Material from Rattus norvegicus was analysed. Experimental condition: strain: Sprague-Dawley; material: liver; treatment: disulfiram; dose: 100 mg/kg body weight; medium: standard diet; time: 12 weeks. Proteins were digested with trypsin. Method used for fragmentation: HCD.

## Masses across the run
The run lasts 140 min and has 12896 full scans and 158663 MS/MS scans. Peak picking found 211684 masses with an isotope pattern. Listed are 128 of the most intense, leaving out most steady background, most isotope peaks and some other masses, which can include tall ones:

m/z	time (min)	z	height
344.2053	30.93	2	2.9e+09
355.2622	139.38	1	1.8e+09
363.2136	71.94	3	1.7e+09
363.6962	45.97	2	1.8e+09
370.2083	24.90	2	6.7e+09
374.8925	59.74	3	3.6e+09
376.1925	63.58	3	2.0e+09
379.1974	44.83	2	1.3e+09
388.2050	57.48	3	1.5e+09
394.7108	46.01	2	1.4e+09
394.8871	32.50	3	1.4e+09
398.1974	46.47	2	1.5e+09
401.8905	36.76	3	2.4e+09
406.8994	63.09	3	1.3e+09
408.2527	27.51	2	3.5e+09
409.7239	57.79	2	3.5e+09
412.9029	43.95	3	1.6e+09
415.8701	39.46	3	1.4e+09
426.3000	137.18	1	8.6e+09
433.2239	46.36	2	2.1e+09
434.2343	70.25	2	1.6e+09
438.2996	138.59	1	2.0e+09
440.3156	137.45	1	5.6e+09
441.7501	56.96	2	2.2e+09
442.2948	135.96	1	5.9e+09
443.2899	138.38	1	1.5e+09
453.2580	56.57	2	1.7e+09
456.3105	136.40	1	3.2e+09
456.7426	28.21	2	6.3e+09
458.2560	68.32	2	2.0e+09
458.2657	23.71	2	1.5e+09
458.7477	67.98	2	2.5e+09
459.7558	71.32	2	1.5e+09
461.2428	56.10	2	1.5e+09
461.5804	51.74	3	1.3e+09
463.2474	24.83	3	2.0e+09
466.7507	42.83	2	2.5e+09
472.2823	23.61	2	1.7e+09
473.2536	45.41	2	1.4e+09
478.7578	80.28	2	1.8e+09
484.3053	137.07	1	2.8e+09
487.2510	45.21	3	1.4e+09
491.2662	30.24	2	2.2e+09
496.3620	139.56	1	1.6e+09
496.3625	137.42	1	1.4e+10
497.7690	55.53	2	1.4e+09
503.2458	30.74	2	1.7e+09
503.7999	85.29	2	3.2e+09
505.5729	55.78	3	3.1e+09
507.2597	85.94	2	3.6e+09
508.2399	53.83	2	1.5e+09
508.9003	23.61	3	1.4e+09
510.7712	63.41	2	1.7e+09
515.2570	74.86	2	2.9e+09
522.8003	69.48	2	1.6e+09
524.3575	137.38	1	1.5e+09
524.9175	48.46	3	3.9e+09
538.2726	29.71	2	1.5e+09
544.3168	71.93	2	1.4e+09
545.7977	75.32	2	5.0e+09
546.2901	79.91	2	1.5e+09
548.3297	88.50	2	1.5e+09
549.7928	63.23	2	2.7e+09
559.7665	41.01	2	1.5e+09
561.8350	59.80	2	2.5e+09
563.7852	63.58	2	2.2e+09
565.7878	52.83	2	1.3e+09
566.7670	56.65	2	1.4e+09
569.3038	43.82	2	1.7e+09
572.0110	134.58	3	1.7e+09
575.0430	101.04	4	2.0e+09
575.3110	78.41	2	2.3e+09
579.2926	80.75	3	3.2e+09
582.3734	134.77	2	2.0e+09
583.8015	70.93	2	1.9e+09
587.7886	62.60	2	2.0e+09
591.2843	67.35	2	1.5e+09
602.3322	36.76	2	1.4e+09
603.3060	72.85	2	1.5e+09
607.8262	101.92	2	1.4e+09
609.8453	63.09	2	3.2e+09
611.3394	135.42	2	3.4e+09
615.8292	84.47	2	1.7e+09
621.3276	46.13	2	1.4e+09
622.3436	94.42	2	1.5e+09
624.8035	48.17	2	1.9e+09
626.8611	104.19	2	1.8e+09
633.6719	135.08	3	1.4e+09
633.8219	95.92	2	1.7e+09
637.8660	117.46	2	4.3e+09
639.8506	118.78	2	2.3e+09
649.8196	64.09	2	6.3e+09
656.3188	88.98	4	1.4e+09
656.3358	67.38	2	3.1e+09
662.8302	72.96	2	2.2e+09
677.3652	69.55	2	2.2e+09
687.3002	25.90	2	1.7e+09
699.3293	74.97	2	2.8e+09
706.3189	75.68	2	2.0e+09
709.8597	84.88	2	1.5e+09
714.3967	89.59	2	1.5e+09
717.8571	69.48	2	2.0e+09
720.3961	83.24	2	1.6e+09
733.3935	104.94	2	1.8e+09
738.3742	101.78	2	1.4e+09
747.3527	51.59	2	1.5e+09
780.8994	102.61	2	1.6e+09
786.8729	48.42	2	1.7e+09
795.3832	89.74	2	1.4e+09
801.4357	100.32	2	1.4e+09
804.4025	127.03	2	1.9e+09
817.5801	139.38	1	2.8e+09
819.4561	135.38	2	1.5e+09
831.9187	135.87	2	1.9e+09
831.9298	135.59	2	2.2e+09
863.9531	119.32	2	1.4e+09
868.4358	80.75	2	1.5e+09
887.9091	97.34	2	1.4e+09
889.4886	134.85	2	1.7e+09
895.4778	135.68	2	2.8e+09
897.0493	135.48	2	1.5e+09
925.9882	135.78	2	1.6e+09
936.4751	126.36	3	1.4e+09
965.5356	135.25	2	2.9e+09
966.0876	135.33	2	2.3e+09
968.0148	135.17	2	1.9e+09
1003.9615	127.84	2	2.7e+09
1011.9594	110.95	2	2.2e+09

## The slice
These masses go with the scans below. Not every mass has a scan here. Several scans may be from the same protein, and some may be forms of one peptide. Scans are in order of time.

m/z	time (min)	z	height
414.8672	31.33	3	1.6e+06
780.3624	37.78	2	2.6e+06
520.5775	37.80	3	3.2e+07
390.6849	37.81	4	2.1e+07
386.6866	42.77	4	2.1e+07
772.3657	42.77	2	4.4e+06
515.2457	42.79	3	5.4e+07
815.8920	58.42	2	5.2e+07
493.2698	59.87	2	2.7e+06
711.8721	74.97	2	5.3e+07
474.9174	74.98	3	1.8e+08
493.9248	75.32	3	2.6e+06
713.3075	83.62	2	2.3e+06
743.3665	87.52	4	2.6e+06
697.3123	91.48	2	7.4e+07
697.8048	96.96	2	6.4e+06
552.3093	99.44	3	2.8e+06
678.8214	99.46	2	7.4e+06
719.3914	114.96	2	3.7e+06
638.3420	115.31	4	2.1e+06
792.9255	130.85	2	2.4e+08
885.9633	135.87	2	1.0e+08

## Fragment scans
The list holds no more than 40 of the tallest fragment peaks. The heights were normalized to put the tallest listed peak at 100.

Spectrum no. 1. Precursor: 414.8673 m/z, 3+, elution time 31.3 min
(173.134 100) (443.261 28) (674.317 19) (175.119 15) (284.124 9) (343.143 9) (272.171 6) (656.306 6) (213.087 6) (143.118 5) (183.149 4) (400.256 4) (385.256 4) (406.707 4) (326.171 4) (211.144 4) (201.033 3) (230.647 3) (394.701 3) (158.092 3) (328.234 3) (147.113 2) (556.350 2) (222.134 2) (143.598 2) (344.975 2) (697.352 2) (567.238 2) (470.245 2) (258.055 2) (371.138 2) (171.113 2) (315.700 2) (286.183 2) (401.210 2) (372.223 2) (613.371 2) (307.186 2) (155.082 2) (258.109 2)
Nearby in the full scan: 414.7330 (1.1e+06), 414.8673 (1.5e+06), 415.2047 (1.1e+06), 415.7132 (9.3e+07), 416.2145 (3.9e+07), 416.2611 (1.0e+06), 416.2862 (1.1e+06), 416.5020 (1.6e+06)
Shortlist:
- APNYPTEGTHR 60%
- something unlisted 40%
Source protein: NIF3-like protein 1 (Nif3l1, Q4V7D6), if the peptide is right
Explained peaks: y(1)-NH3 (158.09); y(1) (175.12); y(4) (470.25)

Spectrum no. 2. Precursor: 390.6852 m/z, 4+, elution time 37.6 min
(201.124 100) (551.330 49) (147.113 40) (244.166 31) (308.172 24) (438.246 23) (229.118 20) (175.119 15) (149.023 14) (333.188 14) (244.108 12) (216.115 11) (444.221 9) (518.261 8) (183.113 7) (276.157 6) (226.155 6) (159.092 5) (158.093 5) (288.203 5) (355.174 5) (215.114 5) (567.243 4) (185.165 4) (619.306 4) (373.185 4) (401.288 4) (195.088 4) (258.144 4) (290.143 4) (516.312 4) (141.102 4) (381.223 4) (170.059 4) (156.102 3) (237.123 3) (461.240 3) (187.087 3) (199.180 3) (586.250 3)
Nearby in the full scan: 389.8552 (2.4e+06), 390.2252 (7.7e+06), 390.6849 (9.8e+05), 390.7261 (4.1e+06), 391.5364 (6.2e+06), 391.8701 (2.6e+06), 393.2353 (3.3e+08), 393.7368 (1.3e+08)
Shortlist:
- WM[+15.9949]YHHSQLQGTR 90%
Source protein: Aflatoxin B1 aldehyde reductase member 2 (Akr7a2, Q8CG45)
Explained peaks: y(1)-NH3 (158.09); immonium W (159.09); y(1) (175.12); y(3) (333.19); y(4)-NH3 (444.22); y(4) (461.24)

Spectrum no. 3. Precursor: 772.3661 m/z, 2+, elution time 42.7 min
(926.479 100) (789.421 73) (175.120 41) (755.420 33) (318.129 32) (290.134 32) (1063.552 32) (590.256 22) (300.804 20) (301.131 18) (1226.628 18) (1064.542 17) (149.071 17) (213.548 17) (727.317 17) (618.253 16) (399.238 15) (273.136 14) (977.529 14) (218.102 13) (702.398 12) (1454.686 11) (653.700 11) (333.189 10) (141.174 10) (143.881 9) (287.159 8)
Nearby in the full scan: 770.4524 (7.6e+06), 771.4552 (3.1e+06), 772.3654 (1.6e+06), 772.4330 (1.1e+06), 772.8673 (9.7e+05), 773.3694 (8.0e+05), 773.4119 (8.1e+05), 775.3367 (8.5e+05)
Shortlist:
- WMYHHSQLQGTR 99%
Source protein: Aflatoxin B1 aldehyde reductase member 2 (Akr7a2, Q8CG45)
Explained peaks: y(1) (175.12); int(YH-CO) (273.14); a(2) (290.13); int(YH) (301.13); b(2) (318.13); y(3) (333.19); a(4) (590.26); b(4) (618.25); y(6) (702.40); y(7) (789.42); y(8) (926.48); y(9) (1063.55); y(10) (1226.63)

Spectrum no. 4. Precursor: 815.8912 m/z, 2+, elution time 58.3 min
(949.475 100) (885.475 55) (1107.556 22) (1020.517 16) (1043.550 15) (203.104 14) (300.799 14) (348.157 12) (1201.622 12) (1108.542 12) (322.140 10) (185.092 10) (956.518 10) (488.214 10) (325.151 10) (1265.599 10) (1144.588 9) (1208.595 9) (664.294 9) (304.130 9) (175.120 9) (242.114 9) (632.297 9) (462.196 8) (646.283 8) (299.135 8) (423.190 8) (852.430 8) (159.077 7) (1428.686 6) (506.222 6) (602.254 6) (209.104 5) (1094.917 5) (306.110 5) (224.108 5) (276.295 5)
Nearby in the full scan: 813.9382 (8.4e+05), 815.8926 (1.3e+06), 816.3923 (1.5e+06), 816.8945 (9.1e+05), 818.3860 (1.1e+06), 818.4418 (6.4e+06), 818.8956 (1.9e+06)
Shortlist:
- TTYGTSAPSM[+15.9949]TSAALR 99%
Source protein: Aflatoxin B1 aldehyde reductase member 2 (Akr7a2, Q8CG45)
Explained peaks: int(GT) (159.08); y(1) (175.12); b(2)-H2O (185.09); b(2) (203.10); int(TYG-H2O) (304.13); int(TYG) (322.14); b(3)-H2O (348.16); b(4) (423.19); b(5)-H2O (506.22); b(7)-H2O (664.29); y(8) (852.43); y(9) (949.48); y(10)-CH4SO (956.52); y(10) (1020.52); y(11)-CH4SO (1043.55); y(11) (1107.56); y(13)-CH4SO (1201.62); y(12) (1208.60); y(13) (1265.60); y(14) (1428.69)

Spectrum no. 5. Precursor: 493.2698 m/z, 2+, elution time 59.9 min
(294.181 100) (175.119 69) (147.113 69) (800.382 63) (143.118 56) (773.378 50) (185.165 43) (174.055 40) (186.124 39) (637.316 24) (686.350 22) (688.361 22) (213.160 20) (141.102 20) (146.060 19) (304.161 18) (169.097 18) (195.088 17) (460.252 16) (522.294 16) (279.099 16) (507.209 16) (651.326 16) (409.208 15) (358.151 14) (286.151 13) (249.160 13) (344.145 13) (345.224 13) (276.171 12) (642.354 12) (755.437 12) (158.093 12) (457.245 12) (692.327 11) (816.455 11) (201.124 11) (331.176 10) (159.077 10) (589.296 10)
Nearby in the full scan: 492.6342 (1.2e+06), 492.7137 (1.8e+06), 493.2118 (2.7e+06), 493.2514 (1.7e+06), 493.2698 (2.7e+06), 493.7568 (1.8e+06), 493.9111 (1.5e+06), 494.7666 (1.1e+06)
Shortlist:
- LVSPEDVAR 99%
Source protein: Heat shock 70 kDa protein 14 (Hspa14, Q6AYB4)
Explained peaks: y(1)-NH3 (158.09); y(1) (175.12); a(2) (185.17); b(2) (213.16); int(EDV) (344.15); y(3) (345.22); y(4) (460.25); y(5) (589.30); y(6) (686.35); y(7) (773.38)

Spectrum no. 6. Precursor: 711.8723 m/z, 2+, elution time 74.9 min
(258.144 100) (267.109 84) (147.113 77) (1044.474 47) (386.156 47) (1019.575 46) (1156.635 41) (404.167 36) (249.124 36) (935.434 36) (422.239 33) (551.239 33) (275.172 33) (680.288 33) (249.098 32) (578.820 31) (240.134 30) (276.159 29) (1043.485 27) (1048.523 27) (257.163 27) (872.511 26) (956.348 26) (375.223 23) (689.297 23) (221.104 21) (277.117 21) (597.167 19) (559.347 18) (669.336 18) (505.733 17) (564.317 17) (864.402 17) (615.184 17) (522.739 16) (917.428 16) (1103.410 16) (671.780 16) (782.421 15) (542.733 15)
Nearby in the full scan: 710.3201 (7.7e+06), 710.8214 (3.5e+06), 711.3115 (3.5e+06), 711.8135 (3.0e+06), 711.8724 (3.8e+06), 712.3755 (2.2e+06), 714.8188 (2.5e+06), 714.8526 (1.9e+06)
Shortlist:
- EHHFEAIALVEK 99%
Source protein: Aflatoxin B1 aldehyde reductase member 2 (Akr7a2, Q8CG45)
Explained peaks: y(1) (147.11); b(2)-H2O (249.10); int(FE-CO) (249.12); y(2)-H2O (258.14); b(2) (267.11); y(2) (276.16); int(FE) (277.12); y(3) (375.22); b(3)-H2O (386.16); b(3) (404.17); b(4) (551.24); y(5) (559.35); y(10)^2 (578.82); b(5) (680.29); b(7) (864.40); y(8) (872.51); b(8)-H2O (917.43); b(8) (935.43); y(9) (1019.58); b(9) (1048.52); y(10) (1156.64)

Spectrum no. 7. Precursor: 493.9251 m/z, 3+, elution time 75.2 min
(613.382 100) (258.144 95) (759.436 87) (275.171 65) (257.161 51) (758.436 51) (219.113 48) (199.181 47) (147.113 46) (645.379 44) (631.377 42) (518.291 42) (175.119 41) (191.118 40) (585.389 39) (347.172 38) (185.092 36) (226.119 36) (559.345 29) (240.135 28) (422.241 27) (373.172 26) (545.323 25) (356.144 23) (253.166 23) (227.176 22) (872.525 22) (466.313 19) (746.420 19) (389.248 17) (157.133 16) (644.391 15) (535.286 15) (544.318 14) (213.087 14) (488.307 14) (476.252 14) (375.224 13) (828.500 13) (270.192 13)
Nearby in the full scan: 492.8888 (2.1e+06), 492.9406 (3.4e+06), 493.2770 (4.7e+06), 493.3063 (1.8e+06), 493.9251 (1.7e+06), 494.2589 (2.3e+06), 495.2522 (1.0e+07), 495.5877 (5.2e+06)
Shortlist:
- EHH[+57.0215]FEAIALVEK 15%
- EH[+57.0215]HFEAIALVEK 15%
- something unlisted 70%
The doubt is over which residue is modified.
Source protein: Aflatoxin B1 aldehyde reductase member 2 (Akr7a2, Q8CG45), if the peptide is right
Explained peaks under the best match: y(1) (147.11); y(2)-H2O (258.14); y(3) (375.22); y(4) (488.31); y(5) (559.35)

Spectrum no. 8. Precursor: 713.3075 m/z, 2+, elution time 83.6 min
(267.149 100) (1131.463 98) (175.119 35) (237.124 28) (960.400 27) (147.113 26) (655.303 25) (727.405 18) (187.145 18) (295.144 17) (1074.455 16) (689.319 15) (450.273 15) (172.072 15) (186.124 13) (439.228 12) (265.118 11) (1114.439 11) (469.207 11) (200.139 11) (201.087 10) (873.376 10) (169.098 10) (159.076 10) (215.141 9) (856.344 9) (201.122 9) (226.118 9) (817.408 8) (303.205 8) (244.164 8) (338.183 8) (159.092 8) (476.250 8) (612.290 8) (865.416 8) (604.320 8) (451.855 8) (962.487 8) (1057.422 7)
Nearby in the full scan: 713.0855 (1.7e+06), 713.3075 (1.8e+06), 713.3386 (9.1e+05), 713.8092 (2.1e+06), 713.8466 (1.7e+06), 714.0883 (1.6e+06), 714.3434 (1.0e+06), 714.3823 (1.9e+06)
Shortlist:
- FFGNSW[+31.9898]SETYR 90%
Source protein: Aflatoxin B1 aldehyde reductase member 2 (Akr7a2, Q8CG45)
Explained peaks: immonium W (159.09); int(GN) (172.07); y(1) (175.12); int(TY-CO) (237.12); int(TY) (265.12); a(2) (267.15); b(2) (295.14); y(2) (338.18); y(3) (439.23); y(5) (655.30); y(6)-NH3 (856.34); y(6) (873.38); y(7) (960.40); y(8)-NH3 (1057.42); y(8) (1074.46); y(9)-NH3 (1114.44); y(9) (1131.46)

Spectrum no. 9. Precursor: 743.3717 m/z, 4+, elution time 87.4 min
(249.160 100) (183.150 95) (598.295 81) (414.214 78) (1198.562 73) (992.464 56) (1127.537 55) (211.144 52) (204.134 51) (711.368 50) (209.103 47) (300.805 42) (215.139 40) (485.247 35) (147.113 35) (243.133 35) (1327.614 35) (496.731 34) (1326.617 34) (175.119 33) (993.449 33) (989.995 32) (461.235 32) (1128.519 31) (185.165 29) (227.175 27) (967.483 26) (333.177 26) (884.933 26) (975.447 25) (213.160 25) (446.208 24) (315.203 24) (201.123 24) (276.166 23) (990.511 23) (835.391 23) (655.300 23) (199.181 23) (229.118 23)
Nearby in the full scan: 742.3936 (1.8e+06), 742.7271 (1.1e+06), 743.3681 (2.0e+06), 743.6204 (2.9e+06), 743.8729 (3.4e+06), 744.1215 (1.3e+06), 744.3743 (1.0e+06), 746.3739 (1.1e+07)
Shortlist:
- YLHAPDHGTPIVETLQAC[+57.0215]QQLHQEGK 99%
Source protein: Aflatoxin B1 aldehyde reductase member 2 (Akr7a2, Q8CG45)
Explained peaks: y(1) (147.11); int(PI-CO) (183.15); int(IV-CO) (185.17); int(VE-CO) (201.12); y(2) (204.13); int(HA) (209.10); int(PI) (211.14); int(IV) (213.16); int(TL) (215.14); int(VE) (229.12); b(4)^2 (243.13); a(2) (249.16); y(3) (333.18); b(3) (414.21); b(8)^2 (446.21); y(4) (461.24); b(4) (485.25); b(9)^2 (496.73); y(5) (598.30); y(11)-NH3^2 (655.30); y(6) (711.37); y(14)^2 (835.39); y(15)^2 (884.93); y(8) (967.48); y(17)^2 (990.00); b(9) (992.46); y(9) (1127.54); y(10) (1198.56); y(11) (1326.62); y(11) 13C (1327.61)

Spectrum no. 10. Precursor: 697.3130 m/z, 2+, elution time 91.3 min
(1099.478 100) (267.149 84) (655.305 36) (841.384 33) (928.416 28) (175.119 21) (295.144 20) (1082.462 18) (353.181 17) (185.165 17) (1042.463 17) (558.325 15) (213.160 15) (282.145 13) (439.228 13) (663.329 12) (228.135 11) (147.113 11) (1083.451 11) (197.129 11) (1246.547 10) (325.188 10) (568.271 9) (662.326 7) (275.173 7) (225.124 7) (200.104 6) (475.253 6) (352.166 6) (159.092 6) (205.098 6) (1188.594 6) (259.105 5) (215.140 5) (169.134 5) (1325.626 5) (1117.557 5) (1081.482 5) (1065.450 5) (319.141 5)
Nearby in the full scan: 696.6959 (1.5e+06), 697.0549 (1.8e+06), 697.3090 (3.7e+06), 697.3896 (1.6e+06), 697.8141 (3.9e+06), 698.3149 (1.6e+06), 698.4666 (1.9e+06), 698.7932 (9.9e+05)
Against scan 8, this peptide measures about 31.99 Da lighter. Shared peaks include that scan's b(2), y(1), y(3) and y(5). Shifted by that mass: scan 8's y(6) to 841.38, y(7) to 928.42, y(8) to 1042.46, y(9) to 1099.48.
Shortlist:
- FFGNSWSETYR 99%
Source protein: Aflatoxin B1 aldehyde reductase member 2 (Akr7a2, Q8CG45)
Explained peaks: immonium W (159.09); y(1) (175.12); int(FG) (205.10); int(GNS) (259.11); a(2) (267.15); b(2) (295.14); int(FGN) (319.14); b(3) (352.17); y(3) (439.23); y(4) (568.27); y(5) (655.31); y(6) (841.38); y(7) (928.42); y(8) (1042.46); y(9)-NH3 (1082.46); y(9) (1099.48); y(10) (1246.55)

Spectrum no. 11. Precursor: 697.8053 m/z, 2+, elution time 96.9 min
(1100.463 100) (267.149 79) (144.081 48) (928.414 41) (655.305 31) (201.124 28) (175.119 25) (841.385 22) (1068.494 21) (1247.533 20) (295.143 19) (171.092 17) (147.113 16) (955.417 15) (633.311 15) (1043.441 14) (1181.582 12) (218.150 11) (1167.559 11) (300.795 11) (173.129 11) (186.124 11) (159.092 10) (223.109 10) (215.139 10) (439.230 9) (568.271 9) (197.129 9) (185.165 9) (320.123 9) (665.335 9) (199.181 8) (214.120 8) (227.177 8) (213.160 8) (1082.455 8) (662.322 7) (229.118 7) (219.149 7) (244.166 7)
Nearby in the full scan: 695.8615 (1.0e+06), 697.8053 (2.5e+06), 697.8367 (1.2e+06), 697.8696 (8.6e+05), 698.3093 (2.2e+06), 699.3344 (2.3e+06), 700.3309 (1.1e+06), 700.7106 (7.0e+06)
Compared with scan 10, this peptide measures about 0.98 Da heavier. The peaks in common include scan 10's b(2), y(1), y(3), y(4), y(5), y(6) and y(7). Shifted by that mass: scan 10's y(8) to 1043.44, y(9) to 1100.46, y(10) to 1247.53.
Shortlist:
- FFGN[+0.9840]SWSETYR 99%
Source protein: Aflatoxin B1 aldehyde reductase member 2 (Akr7a2, Q8CG45)
Explained peaks: immonium W (159.09); y(1) (175.12); a(2) (267.15); b(2) (295.14); int(FGN[+0.9840]) (320.12); y(3) (439.23); y(4) (568.27); y(5) (655.31); y(6) (841.39); y(7) (928.41); y(8) (1043.44); y(9)-H2O (1082.46); y(9) (1100.46); y(10) (1247.53)

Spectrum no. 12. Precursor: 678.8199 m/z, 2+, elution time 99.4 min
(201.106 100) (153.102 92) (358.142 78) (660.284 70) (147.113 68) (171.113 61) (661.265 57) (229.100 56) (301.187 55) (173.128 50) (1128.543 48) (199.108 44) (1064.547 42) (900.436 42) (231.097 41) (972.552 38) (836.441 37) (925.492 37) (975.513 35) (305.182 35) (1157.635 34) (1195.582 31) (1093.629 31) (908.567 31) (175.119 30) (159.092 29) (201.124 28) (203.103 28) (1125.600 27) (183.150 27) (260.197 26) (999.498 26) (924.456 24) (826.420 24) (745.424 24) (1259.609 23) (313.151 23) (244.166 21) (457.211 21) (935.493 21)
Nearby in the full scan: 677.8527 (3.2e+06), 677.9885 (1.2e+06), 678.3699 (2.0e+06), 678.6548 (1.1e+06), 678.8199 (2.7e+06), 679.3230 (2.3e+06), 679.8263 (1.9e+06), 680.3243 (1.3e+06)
Shortlist: no reliable match

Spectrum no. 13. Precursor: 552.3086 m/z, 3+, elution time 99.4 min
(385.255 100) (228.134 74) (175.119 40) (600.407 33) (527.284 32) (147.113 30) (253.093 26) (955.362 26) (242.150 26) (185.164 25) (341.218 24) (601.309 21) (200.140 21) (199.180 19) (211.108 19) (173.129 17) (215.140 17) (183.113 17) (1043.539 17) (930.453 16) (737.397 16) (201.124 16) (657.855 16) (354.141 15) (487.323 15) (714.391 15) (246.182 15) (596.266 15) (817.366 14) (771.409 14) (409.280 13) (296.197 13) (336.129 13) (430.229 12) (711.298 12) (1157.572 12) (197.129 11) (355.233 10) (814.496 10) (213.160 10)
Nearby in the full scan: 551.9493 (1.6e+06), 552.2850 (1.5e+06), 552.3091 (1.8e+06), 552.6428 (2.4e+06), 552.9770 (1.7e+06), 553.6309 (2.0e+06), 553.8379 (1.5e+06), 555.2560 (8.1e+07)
Shortlist:
- INIILSETDRDPLR 90%
Source protein: NIF3-like protein 1 (Nif3l1, Q4V7D6)
Explained peaks: y(1) (175.12); a(2) (200.14); b(2)-NH3 (211.11); b(2) (228.13); b(3) (341.22); y(3) (385.26); y(10)^2 (601.31); y(11)^2 (657.86); y(12)^2 (714.39); y(6) (771.41)

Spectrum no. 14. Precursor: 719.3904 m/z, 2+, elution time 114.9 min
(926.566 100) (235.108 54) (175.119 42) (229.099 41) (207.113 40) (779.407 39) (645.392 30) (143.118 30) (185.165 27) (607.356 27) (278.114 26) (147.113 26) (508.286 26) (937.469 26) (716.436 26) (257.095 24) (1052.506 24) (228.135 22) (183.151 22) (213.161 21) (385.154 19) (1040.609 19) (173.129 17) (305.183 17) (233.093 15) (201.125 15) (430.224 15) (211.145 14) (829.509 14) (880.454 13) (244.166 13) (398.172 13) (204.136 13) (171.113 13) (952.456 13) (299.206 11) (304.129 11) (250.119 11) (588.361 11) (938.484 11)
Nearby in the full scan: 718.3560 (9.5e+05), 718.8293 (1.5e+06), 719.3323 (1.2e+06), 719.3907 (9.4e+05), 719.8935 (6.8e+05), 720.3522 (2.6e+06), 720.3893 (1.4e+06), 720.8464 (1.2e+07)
Shortlist:
- YAYNPLAGGLLTGK 99%
Source protein: Aflatoxin B1 aldehyde reductase member 2 (Akr7a2, Q8CG45)
Explained peaks: y(1) (147.11); y(2) (204.14); a(2) (207.11); int(GGL) (228.14); b(2) (235.11); y(3) (305.18); b(3) (398.17); y(6) (588.36); y(7) (645.39); y(8) (716.44); y(9) (829.51); y(10) (926.57); y(11) (1040.61)

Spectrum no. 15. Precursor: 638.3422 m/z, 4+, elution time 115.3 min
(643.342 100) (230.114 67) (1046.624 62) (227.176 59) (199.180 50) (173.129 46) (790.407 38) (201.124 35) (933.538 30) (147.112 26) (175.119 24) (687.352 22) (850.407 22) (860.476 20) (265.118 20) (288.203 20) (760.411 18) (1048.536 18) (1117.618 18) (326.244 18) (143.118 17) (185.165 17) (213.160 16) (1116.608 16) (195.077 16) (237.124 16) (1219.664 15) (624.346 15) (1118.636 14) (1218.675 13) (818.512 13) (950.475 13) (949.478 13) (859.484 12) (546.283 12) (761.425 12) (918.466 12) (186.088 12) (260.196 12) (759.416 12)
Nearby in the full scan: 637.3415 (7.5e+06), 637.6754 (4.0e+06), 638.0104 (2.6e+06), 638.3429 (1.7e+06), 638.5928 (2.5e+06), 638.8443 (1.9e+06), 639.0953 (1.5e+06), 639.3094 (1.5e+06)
Shortlist:
- LLHQHGISTFLVTNAQFPEEIR 90%
Source protein: tRNA 4-demethylwyosine synthase (AdoMet-dependent) (Tyw1, A0ABZ3NNP0)
Explained peaks: y(1) (175.12); a(2) (199.18); b(2) (227.18); y(2) (288.20); y(4) (546.28); b(11)^2 (624.35); y(5) (643.34); y(6) (790.41); y(7) (918.47); b(10)-H2O (1116.61); b(10)-H2O 13C (1117.62)

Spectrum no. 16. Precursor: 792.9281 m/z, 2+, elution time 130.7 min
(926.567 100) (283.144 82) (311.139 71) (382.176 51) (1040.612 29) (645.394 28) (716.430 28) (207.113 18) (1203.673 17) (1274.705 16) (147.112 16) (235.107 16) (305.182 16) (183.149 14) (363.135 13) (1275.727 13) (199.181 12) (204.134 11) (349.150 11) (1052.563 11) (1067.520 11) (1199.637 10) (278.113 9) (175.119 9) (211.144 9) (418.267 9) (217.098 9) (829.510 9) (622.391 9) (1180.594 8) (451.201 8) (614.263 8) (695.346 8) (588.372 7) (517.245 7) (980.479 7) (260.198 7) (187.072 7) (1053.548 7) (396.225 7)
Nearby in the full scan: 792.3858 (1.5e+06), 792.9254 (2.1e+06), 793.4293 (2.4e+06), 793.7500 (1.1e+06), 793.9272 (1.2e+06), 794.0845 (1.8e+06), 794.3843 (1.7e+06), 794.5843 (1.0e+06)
Compared with scan 14, the neutral mass is about 147.08 Da heavier. The peaks in common include that scan's y(2), y(3), y(6), y(7), y(8), y(9), y(10) and y(11). Shifted by that mass: that scan's b(2) to 382.18 (b(3) here).
Shortlist:
- FYAYNPLAGGLLTGK 99%
Source protein: Aflatoxin B1 aldehyde reductase member 2 (Akr7a2, Q8CG45)
Explained peaks: y(1) (147.11); int(PL-CO) (183.15); y(2) (204.13); int(YA-CO) (207.11); int(PL) (211.14); int(YA) (235.11); int(YN) (278.11); a(2) (283.14); y(3) (305.18); b(2) (311.14); int(AYN) (349.15); b(3) (382.18); int(NPLA) (396.23); y(4) (418.27); y(6) (588.37); y(7) (645.39); y(8) (716.43); y(9) (829.51); y(10) (926.57); y(11) (1040.61); y(12) (1203.67); y(13) (1274.71)

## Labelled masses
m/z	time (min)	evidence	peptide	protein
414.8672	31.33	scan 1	APNYPTEGTHR (uncertain)	Nif3l1, if the peptide is right
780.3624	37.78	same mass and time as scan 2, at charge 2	WM[+15.9949]YHHSQLQGTR	Akr7a2
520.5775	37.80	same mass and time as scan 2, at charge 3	WM[+15.9949]YHHSQLQGTR	Akr7a2
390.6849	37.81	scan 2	WM[+15.9949]YHHSQLQGTR	Akr7a2
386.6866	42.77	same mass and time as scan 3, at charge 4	WMYHHSQLQGTR	Akr7a2
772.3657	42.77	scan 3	WMYHHSQLQGTR	Akr7a2
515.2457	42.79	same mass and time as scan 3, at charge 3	WMYHHSQLQGTR	Akr7a2
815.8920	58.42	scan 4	TTYGTSAPSM[+15.9949]TSAALR	Akr7a2
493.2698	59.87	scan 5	LVSPEDVAR	Hspa14
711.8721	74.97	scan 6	EHHFEAIALVEK	Akr7a2
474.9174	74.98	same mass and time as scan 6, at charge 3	EHHFEAIALVEK	Akr7a2
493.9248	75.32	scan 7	EHH[+57.0215]FEAIALVEK (only a guess)	Akr7a2, if the peptide is right
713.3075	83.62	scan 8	FFGNSW[+31.9898]SETYR	Akr7a2
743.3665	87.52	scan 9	YLHAPDHGTPIVETLQAC[+57.0215]QQLHQEGK	Akr7a2
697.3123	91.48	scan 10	FFGNSWSETYR	Akr7a2
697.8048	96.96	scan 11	FFGN[+0.9840]SWSETYR	Akr7a2
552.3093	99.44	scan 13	INIILSETDRDPLR	Nif3l1
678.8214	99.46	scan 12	unassigned	-
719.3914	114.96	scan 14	YAYNPLAGGLLTGK	Akr7a2
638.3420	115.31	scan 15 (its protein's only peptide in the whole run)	LLHQHGISTFLVTNAQFPEEIR	Tyw1 (rests on one peptide)
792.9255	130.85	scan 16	FYAYNPLAGGLLTGK	Akr7a2
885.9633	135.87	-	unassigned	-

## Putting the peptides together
- Scans 2, 3, 4, 6, 8, 9, 10, 11, 14 and 16: 7 peptides of Aflatoxin B1 aldehyde reductase member 2 (Akr7a2, Q8CG45). These scans cover residues 147-172, 230-244, 259-269, 275-286 and 290-317 of its 367 residues. Scan 7 may belong here too.